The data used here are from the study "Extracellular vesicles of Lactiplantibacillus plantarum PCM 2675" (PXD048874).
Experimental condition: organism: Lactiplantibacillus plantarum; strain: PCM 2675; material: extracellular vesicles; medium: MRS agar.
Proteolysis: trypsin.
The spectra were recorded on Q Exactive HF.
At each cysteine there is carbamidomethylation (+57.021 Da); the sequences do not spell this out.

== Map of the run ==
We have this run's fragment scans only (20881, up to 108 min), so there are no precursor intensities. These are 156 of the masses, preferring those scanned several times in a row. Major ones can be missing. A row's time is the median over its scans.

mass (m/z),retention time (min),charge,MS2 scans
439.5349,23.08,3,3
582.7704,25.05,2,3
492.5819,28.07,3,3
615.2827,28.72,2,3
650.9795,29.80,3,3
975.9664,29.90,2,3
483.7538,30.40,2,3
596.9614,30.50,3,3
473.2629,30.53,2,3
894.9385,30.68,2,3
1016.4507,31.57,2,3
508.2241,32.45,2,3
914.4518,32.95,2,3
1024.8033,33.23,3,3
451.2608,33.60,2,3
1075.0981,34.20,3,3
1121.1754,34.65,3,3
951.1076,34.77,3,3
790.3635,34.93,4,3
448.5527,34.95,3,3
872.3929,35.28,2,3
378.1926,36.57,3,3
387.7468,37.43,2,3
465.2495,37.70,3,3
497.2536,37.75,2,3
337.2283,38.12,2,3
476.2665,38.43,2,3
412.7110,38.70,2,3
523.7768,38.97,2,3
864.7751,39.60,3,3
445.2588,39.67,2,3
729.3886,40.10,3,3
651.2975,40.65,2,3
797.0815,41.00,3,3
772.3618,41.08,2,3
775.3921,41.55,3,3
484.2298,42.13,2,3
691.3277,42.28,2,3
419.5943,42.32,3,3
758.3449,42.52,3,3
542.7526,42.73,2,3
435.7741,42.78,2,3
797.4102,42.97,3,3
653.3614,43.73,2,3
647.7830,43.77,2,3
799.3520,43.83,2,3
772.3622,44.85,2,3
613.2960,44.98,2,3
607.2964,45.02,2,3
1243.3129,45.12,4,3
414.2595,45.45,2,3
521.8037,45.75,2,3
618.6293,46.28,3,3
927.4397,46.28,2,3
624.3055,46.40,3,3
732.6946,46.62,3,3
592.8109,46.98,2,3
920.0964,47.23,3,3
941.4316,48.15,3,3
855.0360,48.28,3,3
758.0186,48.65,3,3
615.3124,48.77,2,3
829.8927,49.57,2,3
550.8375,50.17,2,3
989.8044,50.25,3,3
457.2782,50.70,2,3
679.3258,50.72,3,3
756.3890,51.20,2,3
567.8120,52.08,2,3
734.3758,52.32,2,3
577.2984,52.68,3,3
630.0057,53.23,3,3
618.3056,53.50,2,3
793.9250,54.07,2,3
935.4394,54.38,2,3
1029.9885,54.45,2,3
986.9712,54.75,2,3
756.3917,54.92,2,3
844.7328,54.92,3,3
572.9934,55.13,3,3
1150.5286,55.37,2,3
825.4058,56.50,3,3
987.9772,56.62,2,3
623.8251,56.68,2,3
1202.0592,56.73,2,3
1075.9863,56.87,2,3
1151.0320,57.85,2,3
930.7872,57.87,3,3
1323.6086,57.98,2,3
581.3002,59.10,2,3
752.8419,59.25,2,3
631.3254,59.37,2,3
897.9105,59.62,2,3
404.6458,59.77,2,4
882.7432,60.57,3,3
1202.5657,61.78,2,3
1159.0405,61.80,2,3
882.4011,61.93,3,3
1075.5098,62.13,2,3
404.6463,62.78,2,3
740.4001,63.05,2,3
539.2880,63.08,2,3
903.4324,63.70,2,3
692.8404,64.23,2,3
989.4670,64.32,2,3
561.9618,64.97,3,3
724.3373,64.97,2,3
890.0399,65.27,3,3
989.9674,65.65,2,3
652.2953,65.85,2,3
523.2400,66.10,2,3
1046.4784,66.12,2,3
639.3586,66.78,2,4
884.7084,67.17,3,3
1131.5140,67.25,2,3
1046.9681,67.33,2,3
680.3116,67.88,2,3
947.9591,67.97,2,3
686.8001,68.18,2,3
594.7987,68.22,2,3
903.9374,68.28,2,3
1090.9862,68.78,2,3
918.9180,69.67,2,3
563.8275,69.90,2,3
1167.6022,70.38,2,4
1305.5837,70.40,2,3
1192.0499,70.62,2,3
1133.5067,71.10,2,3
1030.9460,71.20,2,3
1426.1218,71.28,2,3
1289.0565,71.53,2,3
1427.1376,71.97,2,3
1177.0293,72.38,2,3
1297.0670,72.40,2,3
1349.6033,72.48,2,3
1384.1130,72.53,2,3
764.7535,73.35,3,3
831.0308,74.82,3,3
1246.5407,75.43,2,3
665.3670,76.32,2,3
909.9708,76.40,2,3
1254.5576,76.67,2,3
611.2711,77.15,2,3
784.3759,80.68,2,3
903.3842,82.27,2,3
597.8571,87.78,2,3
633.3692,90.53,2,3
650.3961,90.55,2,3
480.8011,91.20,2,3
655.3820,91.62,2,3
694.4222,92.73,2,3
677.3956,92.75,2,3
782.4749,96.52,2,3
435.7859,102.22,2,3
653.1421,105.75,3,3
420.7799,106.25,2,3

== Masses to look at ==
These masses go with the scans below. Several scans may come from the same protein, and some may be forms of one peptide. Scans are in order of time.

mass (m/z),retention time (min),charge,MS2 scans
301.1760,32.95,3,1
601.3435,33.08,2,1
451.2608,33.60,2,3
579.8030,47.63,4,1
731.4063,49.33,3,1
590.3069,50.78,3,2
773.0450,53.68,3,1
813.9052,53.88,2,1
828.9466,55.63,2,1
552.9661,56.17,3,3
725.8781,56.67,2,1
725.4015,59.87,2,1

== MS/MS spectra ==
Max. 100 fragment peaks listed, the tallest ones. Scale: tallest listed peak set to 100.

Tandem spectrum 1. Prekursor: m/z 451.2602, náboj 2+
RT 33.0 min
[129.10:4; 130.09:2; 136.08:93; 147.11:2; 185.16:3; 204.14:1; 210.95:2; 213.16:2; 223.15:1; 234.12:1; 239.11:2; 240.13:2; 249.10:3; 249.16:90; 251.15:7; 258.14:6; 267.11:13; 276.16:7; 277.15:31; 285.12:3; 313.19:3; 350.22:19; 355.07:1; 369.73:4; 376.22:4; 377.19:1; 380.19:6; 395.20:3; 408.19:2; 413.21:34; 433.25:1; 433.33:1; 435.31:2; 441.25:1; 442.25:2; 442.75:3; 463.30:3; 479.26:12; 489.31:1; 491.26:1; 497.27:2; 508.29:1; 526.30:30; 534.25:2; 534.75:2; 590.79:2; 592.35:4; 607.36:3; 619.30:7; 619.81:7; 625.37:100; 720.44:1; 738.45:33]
Annotated peaks: 147.11 (y1 +K), 276.16 (y2 +E), 413.21 (y3 +H), 526.30 (y4 +L), 625.37 (y5 +V), 313.19 (y5^2+), 738.45 (y6 +L), 369.73 (y6^2+), 277.15 (b2 +YL), 376.22 (b3 +V), 489.31 (b4 +L), 129.10 (y1-H2O), 130.09 (y1-NH3), 258.14 (y2-H2O), 395.20 (y3-H2O), 508.29 (y4-H2O), 607.36 (y5-H2O), 720.44 (y6-H2O), 249.16 (a2), 442.25 (precursor-H2O^2+), 442.75 (precursor-NH3^2+), 185.16 (internal LV-CO), 213.16 (internal LV), 223.15 (internal LH-CO), 239.11 (internal HE-CO), 249.10 (internal HE-H2O), 251.15 (internal LH), 267.11 (internal HE), 350.22 (internal VLH), 380.19 (internal LHE), 463.30 (internal LVLH), 479.26 (internal VLHE), 136.08 (imm. Y)
Potential peptides:
- YLVLHEK	0.99

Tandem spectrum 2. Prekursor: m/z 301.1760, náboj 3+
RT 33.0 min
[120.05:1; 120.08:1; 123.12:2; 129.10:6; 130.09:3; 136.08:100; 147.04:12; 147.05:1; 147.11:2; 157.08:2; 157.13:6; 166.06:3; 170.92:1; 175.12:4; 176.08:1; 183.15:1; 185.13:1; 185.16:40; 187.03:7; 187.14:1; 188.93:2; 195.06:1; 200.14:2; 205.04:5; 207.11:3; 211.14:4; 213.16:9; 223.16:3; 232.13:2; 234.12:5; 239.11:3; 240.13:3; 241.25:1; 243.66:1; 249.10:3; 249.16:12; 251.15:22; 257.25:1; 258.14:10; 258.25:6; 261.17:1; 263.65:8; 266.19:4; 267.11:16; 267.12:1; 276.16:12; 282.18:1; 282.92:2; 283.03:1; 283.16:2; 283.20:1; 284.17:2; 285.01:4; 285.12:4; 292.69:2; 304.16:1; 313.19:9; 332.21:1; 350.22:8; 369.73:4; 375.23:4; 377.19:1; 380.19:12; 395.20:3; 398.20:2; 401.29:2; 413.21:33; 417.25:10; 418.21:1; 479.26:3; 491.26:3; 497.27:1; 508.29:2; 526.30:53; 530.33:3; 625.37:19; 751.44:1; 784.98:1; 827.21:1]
Same neutral mass as scan 1, in a different charge state and at about the same time. Shared peaks include scan 1's y1, y2, y3, y4, y5, y5^2+ and y6^2+.
Annotated peaks: 147.11 (y1 +K), 276.16 (y2 +E), 413.21 (y3 +H), 207.11 (y3^2+), 526.30 (y4 +L), 263.65 (y4^2+), 625.37 (y5 +V), 313.19 (y5^2+), 369.73 (y6^2+ +L), 129.10 (y1-H2O), 130.09 (y1-NH3), 258.14 (y2-H2O), 395.20 (y3-H2O), 508.29 (y4-H2O), 249.16 (a2), 185.16 (internal LV-CO), 213.16 (internal LV), 223.16 (internal LH-CO), 239.11 (internal HE-CO), 249.10 (internal HE-H2O), 251.15 (internal LH), 267.11 (internal HE), 350.22 (internal VLH), 380.19 (internal LHE), 479.26 (internal VLHE), 136.08 (imm. Y)
Potential peptides:
- YLVLHEK	0.99

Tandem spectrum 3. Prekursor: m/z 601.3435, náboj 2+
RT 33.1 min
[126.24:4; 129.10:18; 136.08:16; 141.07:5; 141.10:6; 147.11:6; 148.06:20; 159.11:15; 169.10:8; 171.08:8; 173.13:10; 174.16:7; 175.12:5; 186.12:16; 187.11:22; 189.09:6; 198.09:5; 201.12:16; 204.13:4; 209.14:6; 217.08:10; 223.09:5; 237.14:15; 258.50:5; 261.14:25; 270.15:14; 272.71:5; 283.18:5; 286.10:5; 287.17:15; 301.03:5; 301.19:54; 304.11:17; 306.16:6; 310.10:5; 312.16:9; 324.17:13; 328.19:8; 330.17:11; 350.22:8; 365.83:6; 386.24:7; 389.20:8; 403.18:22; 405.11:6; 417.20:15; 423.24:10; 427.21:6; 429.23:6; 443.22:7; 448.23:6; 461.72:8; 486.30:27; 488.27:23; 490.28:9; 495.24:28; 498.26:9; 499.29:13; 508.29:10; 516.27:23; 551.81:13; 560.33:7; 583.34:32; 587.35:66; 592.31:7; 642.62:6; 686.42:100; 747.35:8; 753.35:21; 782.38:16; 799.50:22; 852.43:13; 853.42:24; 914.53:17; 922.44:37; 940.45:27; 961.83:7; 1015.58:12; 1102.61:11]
Annotated peaks: 147.11 (y1 +K), 204.13 (y2 +G), 301.19 (y3 +P), 486.30 (y5 +GK), 587.35 (y6 +T), 686.42 (y7 +V), 799.50 (y8 +I), 914.53 (y9 +D), 1015.58 (y10 +T), 508.29 (y10^2+), 1102.61 (y11 +S), 551.81 (y11^2+), 187.11 (b2 +VS), 403.18 (b4 +TD), 516.27 (b5 +I), 129.10 (y1-H2O), 186.12 (y2-H2O), 283.18 (y3-H2O), 499.29 (y10-H2O^2+), 169.10 (b2-H2O), 270.15 (b3-H2O), 498.26 (b5-H2O), 159.11 (a2), 488.27 (a5), 171.08 (internal ST-H2O), 173.13 (internal VT-CO), 189.09 (internal ST), 201.12 (internal VT), 217.08 (internal TD), 286.10 (internal STD-H2O), 287.17 (internal TGK), 304.11 (internal STD), 312.16 (internal TDI-H2O), 328.19 (internal DIV), 330.17 (internal TDI), 386.24 (internal VTGK), 417.20 (internal STDI), 429.23 (internal TDIV)
Potential peptides:
- VSTDIVTGKPGK	0.99

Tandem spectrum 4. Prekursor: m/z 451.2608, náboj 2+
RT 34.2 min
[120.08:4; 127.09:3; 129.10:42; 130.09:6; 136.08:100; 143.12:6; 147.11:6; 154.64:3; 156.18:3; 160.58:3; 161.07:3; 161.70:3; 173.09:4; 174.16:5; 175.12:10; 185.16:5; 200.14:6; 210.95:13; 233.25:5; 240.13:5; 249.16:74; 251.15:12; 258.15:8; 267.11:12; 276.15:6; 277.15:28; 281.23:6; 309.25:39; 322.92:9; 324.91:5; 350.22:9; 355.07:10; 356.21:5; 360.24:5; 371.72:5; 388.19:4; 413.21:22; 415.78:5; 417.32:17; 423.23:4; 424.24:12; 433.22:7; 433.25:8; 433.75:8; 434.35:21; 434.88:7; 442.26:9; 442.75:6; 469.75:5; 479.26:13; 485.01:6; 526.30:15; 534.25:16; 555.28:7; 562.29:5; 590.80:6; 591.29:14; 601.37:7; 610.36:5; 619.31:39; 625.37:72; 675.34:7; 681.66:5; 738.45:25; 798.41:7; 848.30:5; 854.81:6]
The same neutral mass as scan 2, in a different charge state. The peaks in common include scan 2's y1, y2, y3, y4 and y5.
Annotated peaks: 147.11 (y1 +K), 276.15 (y2 +E), 413.21 (y3 +H), 526.30 (y4 +L), 625.37 (y5 +V), 738.45 (y6 +L), 277.15 (b2 +YL), 129.10 (y1-H2O), 130.09 (y1-NH3), 258.15 (y2-H2O), 249.16 (a2), 442.26 (precursor-H2O^2+), 442.75 (precursor-NH3^2+), 251.15 (internal LH), 267.11 (internal HE), 350.22 (internal VLH), 479.26 (internal VLHE), 136.08 (imm. Y)
Potential peptides:
- YLVLHEK	0.99

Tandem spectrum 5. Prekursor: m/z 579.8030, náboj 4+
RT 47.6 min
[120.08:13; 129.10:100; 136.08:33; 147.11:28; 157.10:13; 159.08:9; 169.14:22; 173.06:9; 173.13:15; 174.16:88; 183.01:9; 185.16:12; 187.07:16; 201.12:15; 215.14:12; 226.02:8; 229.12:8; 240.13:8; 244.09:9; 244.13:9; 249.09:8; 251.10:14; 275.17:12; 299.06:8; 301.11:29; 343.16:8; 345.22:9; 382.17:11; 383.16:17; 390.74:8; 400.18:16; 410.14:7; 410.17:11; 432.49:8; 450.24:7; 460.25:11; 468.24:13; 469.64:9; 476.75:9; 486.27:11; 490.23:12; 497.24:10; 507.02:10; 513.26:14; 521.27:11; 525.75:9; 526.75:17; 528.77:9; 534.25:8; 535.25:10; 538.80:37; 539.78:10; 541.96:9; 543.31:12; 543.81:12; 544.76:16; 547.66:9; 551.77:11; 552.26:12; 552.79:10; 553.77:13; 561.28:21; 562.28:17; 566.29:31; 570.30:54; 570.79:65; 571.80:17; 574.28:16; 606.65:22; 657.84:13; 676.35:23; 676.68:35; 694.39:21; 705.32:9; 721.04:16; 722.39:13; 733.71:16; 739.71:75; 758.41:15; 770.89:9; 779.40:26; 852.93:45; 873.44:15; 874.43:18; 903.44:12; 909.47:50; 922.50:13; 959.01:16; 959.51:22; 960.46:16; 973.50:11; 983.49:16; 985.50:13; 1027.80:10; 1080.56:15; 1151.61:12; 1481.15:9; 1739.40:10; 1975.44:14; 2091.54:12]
Annotated peaks: 147.11 (y1 +K), 275.17 (y3 +GA), 566.29 (y5 +YQ), 694.39 (y6 +K), 922.50 (y8 +EV), 1080.56 (y10 +GT), 1151.61 (y11 +A), 657.84 (y12^2+ +Y), 779.40 (y14^2+ +DK), 852.93 (y15^2+ +F), 909.47 (y16^2+ +L), 606.65 (y16^3+), 959.01 (y17^2+ +V), 739.71 (y20^3+ +GDQ), 157.10 (b2 +VG), 400.18 (b4 +DQ), 874.43 (b8), 201.12 (y2-NH3), 770.89 (y14-NH3^2+), 382.17 (b4-H2O), 383.16 (b4-NH3), 985.50 (b9-NH3), 129.10 (a2), 244.13 (a3), 301.11 (internal GDQ), 343.16 (internal DQV), 120.08 (imm. F), 136.08 (imm. Y), 959.51 (y17^2+ iso1)
Potential peptides:
- VGDQVLFDKYAGTEVKYQGAK	0.99

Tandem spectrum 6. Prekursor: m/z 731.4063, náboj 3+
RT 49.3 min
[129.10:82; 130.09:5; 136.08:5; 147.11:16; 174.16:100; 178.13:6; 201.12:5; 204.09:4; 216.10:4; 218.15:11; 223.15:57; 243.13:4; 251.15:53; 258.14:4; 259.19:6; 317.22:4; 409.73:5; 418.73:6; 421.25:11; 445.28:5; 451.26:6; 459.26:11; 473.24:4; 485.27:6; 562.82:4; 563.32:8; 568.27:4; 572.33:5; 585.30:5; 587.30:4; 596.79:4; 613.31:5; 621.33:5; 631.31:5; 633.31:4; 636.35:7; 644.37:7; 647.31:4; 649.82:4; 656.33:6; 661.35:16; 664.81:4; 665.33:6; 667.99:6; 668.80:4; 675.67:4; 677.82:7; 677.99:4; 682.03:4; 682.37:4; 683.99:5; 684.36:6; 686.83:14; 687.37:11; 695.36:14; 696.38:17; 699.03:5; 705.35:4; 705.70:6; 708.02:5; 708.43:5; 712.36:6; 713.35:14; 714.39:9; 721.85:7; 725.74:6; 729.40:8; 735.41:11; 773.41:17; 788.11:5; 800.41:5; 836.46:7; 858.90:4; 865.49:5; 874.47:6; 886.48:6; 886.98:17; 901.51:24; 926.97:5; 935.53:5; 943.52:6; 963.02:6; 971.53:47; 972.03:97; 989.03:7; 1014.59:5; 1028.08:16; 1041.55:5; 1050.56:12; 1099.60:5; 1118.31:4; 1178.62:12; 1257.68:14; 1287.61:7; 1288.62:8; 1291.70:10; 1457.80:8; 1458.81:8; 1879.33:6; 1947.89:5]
Annotated peaks: 147.11 (y1 +K), 218.15 (y2 +A), 317.22 (y3 +V), 445.28 (y4 +Q), 644.37 (y6 +AQ), 773.41 (y7 +E), 901.51 (y8 +K), 451.26 (y8^2+), 1014.59 (y9 +I), 1257.68 (y11 +DQ), 1457.80 (y13 +TV), 729.40 (y13^2+), 886.48 (y16^2+ +SQV), 971.53 (y18^2+ +GL), 1028.08 (y19^2+ +I), 251.15 (b2 +HI), 421.25 (b4 +GL), 636.35 (b6 +SQ), 735.41 (b7 +V), 836.46 (b8 +T), 418.73 (b8^2+), 935.53 (b9 +V), 1050.56 (b10 +D), 1178.62 (b11 +Q), 1291.70 (b12 +I), 874.47 (b16^2+), 129.10 (y1-H2O), 130.09 (y1-NH3), 201.12 (y2-NH3), 562.82 (y10-H2O^2+), 563.32 (y10-NH3^2+), 963.02 (y18-NH3^2+), 409.73 (b8-H2O^2+), 459.26 (b9-H2O^2+), 223.15 (a2), 725.74 (precursor-NH3^3+), 258.14 (internal GLS), 485.27 (internal DQIK), 972.03 (y18^2+ iso1), 1458.81 (y13 iso1)
Potential peptides:
- HIGLSQVTVDQIKEAQQVAK	0.99

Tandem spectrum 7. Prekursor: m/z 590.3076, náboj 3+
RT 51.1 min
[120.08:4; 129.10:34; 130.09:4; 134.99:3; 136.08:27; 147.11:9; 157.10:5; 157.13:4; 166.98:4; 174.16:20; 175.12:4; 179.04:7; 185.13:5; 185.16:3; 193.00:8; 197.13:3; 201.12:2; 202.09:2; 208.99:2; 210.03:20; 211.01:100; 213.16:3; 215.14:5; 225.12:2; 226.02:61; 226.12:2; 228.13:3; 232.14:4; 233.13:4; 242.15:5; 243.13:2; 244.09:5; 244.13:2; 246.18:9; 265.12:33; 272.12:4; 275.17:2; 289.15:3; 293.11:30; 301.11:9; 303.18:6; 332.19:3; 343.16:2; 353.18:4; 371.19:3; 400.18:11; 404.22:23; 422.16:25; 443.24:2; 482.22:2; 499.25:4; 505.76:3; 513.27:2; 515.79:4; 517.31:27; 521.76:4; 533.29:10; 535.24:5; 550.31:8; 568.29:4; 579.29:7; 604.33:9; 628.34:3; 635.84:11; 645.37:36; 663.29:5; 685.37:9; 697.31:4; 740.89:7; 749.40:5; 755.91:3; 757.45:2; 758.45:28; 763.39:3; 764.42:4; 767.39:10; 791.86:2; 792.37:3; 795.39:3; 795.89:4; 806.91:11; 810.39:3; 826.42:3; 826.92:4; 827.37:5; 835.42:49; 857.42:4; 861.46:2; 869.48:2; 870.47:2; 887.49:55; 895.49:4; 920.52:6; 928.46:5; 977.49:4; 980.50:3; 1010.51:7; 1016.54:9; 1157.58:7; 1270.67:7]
Relative to scan 5, the neutral mass is about 547.28 Da lighter. Recurring here: that scan's b2, b4 and y1. Moved by the same mass, divided by the ion's charge: that scan's y10 to 533.29 (y5 here), y11 to 604.33 (y6 here), y14^2+ to 505.76 (y9^2+ here), y15^2+ to 579.29 (y10^2+ here), y16^2+ to 635.84 (y11^2+ here).
Annotated peaks: 147.11 (y1 +K), 246.18 (y2 +V), 533.29 (y5 +GTE), 604.33 (y6 +A), 767.39 (y7 +Y), 895.49 (y8 +K), 1010.51 (y9 +D), 505.76 (y9^2+), 1157.58 (y10 +F), 579.29 (y10^2+), 1270.67 (y11 +L), 635.84 (y11^2+), 685.37 (y12^2+ +V), 749.40 (y13^2+ +Q), 806.91 (y14^2+ +D), 835.42 (y15^2+ +G), 157.10 (b2 +VG), 272.12 (b3 +D), 400.18 (b4 +Q), 499.25 (b5 +V), 130.09 (y1-NH3), 740.89 (y13-NH3^2+), 826.42 (y15-H2O^2+), 826.92 (y15-NH3^2+), 482.22 (b5-NH3), 129.10 (a2), 244.13 (a3), 301.11 (internal GDQ), 343.16 (internal DQV), 120.08 (imm. F), 136.08 (imm. Y)
Potential peptides:
- VGDQVLFDKYAGTEVK	0.99

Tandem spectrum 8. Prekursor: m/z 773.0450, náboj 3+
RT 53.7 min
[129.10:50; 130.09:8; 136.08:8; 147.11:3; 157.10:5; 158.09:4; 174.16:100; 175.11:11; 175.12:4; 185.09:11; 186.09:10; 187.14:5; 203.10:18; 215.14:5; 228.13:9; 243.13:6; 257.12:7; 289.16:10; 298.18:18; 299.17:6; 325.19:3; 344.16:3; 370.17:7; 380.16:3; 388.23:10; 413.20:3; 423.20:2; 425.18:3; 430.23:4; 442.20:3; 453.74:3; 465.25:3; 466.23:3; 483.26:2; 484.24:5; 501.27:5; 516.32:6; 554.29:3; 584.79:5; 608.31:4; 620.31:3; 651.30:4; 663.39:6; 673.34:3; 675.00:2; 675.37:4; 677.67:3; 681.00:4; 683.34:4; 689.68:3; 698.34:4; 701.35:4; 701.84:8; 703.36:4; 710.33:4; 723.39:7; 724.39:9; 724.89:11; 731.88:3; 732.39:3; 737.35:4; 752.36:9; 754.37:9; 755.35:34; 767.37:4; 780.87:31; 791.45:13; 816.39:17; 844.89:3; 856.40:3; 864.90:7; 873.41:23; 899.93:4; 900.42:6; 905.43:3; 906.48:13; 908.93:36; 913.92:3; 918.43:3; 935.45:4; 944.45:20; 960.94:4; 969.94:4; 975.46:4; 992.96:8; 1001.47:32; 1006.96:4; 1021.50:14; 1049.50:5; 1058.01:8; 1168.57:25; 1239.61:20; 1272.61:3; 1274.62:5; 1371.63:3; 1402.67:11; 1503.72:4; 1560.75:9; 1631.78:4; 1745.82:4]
Annotated peaks: 175.12 (y1 +R), 289.16 (y2 +N), 388.23 (y3 +V), 516.32 (y4 +K), 663.39 (y5 +F), 791.45 (y6 +Q), 906.48 (y7 +D), 453.74 (y7^2+), 1021.50 (y8 +D), 1168.57 (y9 +F), 584.79 (y9^2+), 1239.61 (y10 +A), 620.31 (y10^2+), 1402.67 (y11 +Y), 701.84 (y11^2+), 1503.72 (y12 +T), 752.36 (y12^2+), 1560.75 (y13 +G), 780.87 (y13^2+), 1631.78 (y14 +A), 816.39 (y14^2+), 1745.82 (y15 +N), 873.41 (y15^2+), 908.93 (y16^2+ +A), 944.45 (y17^2+ +A), 1001.47 (y18^2+ +N), 1058.01 (y19^2+ +I), 203.10 (b2 +TT), 430.23 (b4 +IN), 501.27 (b5 +A), 158.09 (y1-NH3), 864.90 (y15-NH3^2+), 899.93 (y16-H2O^2+), 900.42 (y16-NH3^2+), 935.45 (y17-H2O^2+), 992.96 (y18-NH3^2+), 1049.50 (y19-NH3^2+), 185.09 (b2-H2O), 298.18 (b3-H2O), 413.20 (b4-NH3), 483.26 (b5-H2O), 484.24 (b5-NH3), 554.29 (b6-H2O), 175.11 (a2), 767.37 (precursor-NH3^3+), 186.09 (internal NA), 187.14 (internal TI-CO), 215.14 (internal TI), 228.13 (internal IN), 257.12 (internal NAA), 299.17 (internal INA), 344.16 (internal NAGT), 136.08 (imm. Y)
Potential peptides:
- TTINAANAGTYAFDDQFKVNR	0.99

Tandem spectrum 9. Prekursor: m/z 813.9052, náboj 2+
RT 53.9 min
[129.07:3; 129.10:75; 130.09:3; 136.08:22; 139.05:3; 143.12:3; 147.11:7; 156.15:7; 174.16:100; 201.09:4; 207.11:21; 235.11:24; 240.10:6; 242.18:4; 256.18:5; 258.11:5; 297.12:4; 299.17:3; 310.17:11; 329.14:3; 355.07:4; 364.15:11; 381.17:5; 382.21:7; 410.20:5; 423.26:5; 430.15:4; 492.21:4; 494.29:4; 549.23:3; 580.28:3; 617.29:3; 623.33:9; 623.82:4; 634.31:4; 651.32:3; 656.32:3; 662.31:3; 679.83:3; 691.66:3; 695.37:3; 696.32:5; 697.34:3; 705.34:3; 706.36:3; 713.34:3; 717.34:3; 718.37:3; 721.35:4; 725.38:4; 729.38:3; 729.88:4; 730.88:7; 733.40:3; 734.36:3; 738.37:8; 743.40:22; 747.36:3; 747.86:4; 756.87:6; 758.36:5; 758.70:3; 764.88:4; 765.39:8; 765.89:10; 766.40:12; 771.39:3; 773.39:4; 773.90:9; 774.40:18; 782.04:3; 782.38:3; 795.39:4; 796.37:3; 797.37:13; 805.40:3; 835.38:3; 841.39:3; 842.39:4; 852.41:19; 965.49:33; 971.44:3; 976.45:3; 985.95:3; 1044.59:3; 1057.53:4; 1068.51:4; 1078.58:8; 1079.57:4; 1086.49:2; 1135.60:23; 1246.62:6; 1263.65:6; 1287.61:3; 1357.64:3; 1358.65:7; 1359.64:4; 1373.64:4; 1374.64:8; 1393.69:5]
Annotated peaks: 147.11 (y1 +K), 310.17 (y2 +Y), 423.26 (y3 +L), 494.29 (y4 +A), 623.33 (y5 +E), 738.37 (y6 +D), 852.41 (y7 +N), 965.49 (y8 +I), 1078.58 (y9 +I), 1135.60 (y10 +G), 1263.65 (y11 +Q), 235.11 (b2 +YA), 364.15 (b3 +E), 492.21 (b4 +Q), 549.23 (b5 +G), 662.31 (b6 +I), 129.10 (y1-H2O), 130.09 (y1-NH3), 721.35 (y6-NH3), 835.38 (y7-NH3), 1246.62 (y11-NH3), 623.82 (y11-NH3^2+), 758.36 (b7-NH3), 207.11 (a2), 634.31 (a6), 805.40 (precursor-NH3^2+), 299.17 (internal QGI), 329.14 (internal AEQ), 430.15 (internal NDEA), 136.08 (imm. Y)
Potential peptides:
- YAEQGIINDEALYK	0.99

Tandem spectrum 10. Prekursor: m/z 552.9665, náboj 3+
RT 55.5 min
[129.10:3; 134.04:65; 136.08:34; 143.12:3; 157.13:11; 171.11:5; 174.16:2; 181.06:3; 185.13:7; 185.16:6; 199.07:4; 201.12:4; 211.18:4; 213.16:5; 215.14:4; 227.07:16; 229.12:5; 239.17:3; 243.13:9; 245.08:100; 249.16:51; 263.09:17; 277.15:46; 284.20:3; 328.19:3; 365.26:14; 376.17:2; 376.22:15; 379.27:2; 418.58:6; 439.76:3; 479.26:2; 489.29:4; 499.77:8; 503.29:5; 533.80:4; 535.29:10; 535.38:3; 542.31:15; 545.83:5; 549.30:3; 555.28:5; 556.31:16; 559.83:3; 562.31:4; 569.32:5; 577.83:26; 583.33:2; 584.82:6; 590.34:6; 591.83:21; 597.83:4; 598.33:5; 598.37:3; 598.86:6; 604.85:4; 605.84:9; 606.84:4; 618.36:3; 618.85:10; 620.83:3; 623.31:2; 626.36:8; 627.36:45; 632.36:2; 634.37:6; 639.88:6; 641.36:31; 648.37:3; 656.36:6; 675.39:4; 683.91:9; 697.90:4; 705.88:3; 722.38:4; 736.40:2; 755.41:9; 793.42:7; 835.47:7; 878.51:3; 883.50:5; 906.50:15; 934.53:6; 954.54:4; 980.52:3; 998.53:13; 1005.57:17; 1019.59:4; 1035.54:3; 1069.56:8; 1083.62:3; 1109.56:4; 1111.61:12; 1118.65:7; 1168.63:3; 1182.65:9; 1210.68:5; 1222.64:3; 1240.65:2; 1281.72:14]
Annotated peaks: 134.04 (y1 +D), 263.09 (y2 +E), 376.17 (y3 +I), 277.15 (b2 +YL), 376.22 (b3 +V), 626.36 (b5 +LH), 755.41 (b6 +E), 883.50 (b7 +K), 998.53 (b8 +D), 499.77 (b8^2+), 1111.61 (b9 +I), 556.31 (b9^2+), 1210.68 (b10 +V), 605.84 (b10^2+), 1281.72 (b11 +A), 641.36 (b11^2+), 697.90 (b12^2+ +I), 245.08 (y2-H2O), 980.52 (b8-H2O), 632.36 (b11-H2O^2+), 249.16 (a2), 598.37 (a5), 1083.62 (a9), 143.12 (internal VA-CO), 157.13 (internal AI-CO), 171.11 (internal VA), 185.13 (internal AI), 185.16 (internal LV-CO), 201.12 (internal DI-CO), 213.16 (internal LV), 215.14 (internal IE-CO), 229.12 (internal DI), 243.13 (internal IE), 284.20 (internal IVA), 328.19 (internal DIV), 479.26 (internal VLHE), 136.08 (imm. Y)
Potential peptides:
- YLVLHEKDIVAIED	0.99

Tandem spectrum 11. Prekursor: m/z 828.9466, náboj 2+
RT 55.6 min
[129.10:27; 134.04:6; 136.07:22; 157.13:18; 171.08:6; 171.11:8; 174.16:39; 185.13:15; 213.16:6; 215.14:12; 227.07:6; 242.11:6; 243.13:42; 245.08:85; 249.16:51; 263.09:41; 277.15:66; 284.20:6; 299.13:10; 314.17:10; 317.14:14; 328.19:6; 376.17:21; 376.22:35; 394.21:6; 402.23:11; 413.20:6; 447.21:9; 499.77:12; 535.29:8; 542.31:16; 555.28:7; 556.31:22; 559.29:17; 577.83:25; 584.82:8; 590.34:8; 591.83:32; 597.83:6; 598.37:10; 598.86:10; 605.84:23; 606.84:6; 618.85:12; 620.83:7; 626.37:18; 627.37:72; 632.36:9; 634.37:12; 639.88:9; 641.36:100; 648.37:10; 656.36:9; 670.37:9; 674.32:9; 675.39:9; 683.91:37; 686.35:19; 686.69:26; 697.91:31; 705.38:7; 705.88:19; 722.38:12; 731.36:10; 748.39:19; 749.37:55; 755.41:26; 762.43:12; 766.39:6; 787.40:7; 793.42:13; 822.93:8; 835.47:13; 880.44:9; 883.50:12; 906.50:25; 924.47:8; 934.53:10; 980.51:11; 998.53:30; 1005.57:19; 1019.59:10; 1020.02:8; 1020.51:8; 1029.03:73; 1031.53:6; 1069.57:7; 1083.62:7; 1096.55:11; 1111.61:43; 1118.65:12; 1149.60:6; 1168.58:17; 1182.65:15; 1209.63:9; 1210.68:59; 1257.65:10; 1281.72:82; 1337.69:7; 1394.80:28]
Same neutral mass as scan 10, in a different charge state and at about the same time. Shared peaks include that scan's b10, b10^2+, b11, b11^2+, b12^2+, y1, y2 and y3.
Annotated peaks: 134.04 (y1 +D), 263.09 (y2 +E), 376.17 (y3 +I), 447.21 (y4 +A), 1031.53 (y9), 1168.58 (y10 +H), 277.15 (b2 +YL), 376.22 (b3 +V), 626.37 (b5 +LH), 755.41 (b6 +E), 883.50 (b7 +K), 998.53 (b8 +D), 499.77 (b8^2+), 1111.61 (b9 +I), 556.31 (b9^2+), 1210.68 (b10 +V), 605.84 (b10^2+), 1281.72 (b11 +A), 641.36 (b11^2+), 1394.80 (b12 +I), 697.91 (b12^2+), 762.43 (b13^2+ +E), 245.08 (y2-H2O), 980.51 (b8-H2O), 632.36 (b11-H2O^2+), 249.16 (a2), 598.37 (a5), 1083.62 (a9), 157.13 (internal AI-CO), 171.11 (internal VA), 185.13 (internal AI), 213.16 (internal LV), 215.14 (internal IE-CO), 243.13 (internal IE), 284.20 (internal IVA), 314.17 (internal AIE), 328.19 (internal DIV), 136.07 (imm. Y)
Potential peptides:
- YLVLHEKDIVAIED	0.99
Looks chimeric with: STAGLPTVDLGHQITAHIDAGAGQR [z=3] - 317.14 (b4), 559.29 (y6), 674.32 (y7), 787.40 (y8), 924.47 (y9), 1096.55 (y11), 1209.63 (y12), 1337.69 (y13)

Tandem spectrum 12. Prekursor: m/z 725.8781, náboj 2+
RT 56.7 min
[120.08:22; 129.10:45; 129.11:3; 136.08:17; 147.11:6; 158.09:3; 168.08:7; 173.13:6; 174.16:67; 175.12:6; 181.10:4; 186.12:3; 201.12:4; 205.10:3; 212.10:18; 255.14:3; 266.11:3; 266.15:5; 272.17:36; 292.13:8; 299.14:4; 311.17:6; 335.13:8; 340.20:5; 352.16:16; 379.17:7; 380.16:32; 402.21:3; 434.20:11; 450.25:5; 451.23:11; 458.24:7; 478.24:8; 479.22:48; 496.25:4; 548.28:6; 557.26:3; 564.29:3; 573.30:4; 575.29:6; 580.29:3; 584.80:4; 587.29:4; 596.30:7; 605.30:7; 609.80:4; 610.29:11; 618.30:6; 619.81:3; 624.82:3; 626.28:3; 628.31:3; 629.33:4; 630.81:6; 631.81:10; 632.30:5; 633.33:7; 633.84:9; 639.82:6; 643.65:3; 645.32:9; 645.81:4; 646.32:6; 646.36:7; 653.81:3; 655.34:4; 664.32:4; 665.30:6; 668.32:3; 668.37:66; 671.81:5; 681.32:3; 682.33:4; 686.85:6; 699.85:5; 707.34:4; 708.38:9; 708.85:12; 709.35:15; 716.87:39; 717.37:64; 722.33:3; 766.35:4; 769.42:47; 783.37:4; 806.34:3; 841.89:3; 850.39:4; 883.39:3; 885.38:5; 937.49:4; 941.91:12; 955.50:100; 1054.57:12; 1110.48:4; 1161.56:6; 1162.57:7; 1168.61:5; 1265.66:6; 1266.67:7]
Annotated peaks: 175.12 (y1 +R), 272.17 (y2 +P), 458.24 (y4 +GE), 668.37 (y6 +PL), 769.42 (y7 +T), 955.50 (y8 +W), 1054.57 (y9 +V), 1168.61 (y10 +N), 1265.66 (y11 +P), 633.33 (y11^2+), 496.25 (b5), 682.33 (b6 +W), 783.37 (b7 +T), 937.49 (y8-H2O), 624.82 (y11-NH3^2+), 168.08 (b2-H2O), 266.11 (b3-NH3), 379.17 (b4-H2O), 380.16 (b4-NH3), 478.24 (b5-H2O), 479.22 (b5-NH3), 664.32 (b6-H2O), 665.30 (b6-NH3), 766.35 (b7-NH3), 1161.56 (b11-H2O), 158.09 (a2), 255.14 (a3), 716.87 (precursor-H2O^2+), 212.10 (internal PN), 311.17 (internal PNV), 633.84 (y11^2+ iso1), 717.37 (precursor-H2O^2+ iso1), 1162.57 (b11-H2O iso1), 1266.67 (y11 iso1)
Potential peptides:
- QGPNVWTPLGEPR	0.99

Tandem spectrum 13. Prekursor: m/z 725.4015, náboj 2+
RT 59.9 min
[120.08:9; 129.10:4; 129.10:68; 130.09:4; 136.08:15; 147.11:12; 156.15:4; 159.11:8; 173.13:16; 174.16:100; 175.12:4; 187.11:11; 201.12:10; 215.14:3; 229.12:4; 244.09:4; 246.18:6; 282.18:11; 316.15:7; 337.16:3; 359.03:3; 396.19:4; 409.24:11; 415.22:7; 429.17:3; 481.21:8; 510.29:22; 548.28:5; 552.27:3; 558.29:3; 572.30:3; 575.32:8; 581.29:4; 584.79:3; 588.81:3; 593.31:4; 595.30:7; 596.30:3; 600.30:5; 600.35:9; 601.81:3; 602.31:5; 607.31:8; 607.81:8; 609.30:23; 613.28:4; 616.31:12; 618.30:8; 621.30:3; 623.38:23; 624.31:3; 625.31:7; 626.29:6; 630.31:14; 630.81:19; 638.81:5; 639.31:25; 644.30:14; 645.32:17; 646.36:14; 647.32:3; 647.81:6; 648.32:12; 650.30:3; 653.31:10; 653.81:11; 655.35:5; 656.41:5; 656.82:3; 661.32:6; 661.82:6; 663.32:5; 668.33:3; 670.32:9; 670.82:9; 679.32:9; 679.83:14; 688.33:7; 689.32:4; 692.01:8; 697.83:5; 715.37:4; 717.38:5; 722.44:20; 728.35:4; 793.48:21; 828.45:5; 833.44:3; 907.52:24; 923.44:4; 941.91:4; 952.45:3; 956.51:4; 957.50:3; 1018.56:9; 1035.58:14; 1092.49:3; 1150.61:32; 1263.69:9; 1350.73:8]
Annotated peaks: 147.11 (y1 +K), 246.18 (y2 +V), 409.24 (y3 +Y), 510.29 (y4 +T), 623.38 (y5 +L), 722.44 (y6 +V), 793.48 (y7 +A), 907.52 (y8 +N), 1035.58 (y9 +Q), 1150.61 (y10 +D), 1263.69 (y11 +L), 1350.73 (y12 +S), 187.11 (b2 +VS), 415.22 (b4 +LD), 728.35 (b7 +QNA), 129.10 (y1-H2O), 130.09 (y1-NH3), 1018.56 (y9-NH3), 282.18 (b3-H2O), 639.31 (b6-H2O), 159.11 (a2), 316.15 (internal SLD), 429.17 (internal DQNA), 136.08 (imm. Y)
Potential peptides:
- VSLDQNAVLTYVK	0.99

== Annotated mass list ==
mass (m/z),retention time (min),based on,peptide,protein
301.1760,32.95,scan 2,YLVLHEK,groES
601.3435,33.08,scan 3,VSTDIVTGKPGK,ErfK/YbiS/YcfS/YnhG family protein (A0A165GVX5)
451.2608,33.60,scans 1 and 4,YLVLHEK,groES
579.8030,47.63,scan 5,VGDQVLFDKYAGTEVKYQGAK,groES
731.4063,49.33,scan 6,HIGLSQVTVDQIKEAQQVAK,Aldo/keto reductase (A0A0L7Y2A2)
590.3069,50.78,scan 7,VGDQVLFDKYAGTEVK,groES
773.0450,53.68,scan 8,TTINAANAGTYAFDDQFKVNR,Aldo/keto reductase (A0A0L7Y2A2)
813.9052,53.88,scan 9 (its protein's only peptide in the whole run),YAEQGIINDEALYK,fruB (rests on one peptide)
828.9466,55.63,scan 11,YLVLHEKDIVAIED,groES
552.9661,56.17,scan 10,YLVLHEKDIVAIED,groES
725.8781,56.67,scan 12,QGPNVWTPLGEPR,Aldo/keto reductase (A0A0L7Y2A2)
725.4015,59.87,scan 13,VSLDQNAVLTYVK,ErfK/YbiS/YcfS/YnhG family protein (A0A165GVX5)

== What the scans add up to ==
- Scans 1, 2, 4, 5, 7, 10 and 11: 4 peptides of Co-chaperonin GroES (groES, Q88YM6, Lactiplantibacillus plantarum). These scans cover residues 60-94 of its 94 residues.
- Scans 3 and 13: 2 peptides of ErfK/YbiS/YcfS/YnhG family protein (JH395_13125, A0A165GVX5, Lactiplantibacillus plantarum). These scans cover residues 254-266 and 361-372 of its 464 residues.
- Scans 6, 8 and 12: 3 peptides of Aldo/keto reductase (JH395_00590, A0A0L7Y2A2, Lactiplantibacillus plantarum). These scans cover residues 2-22, 99-111 and 161-180 of its 290 residues.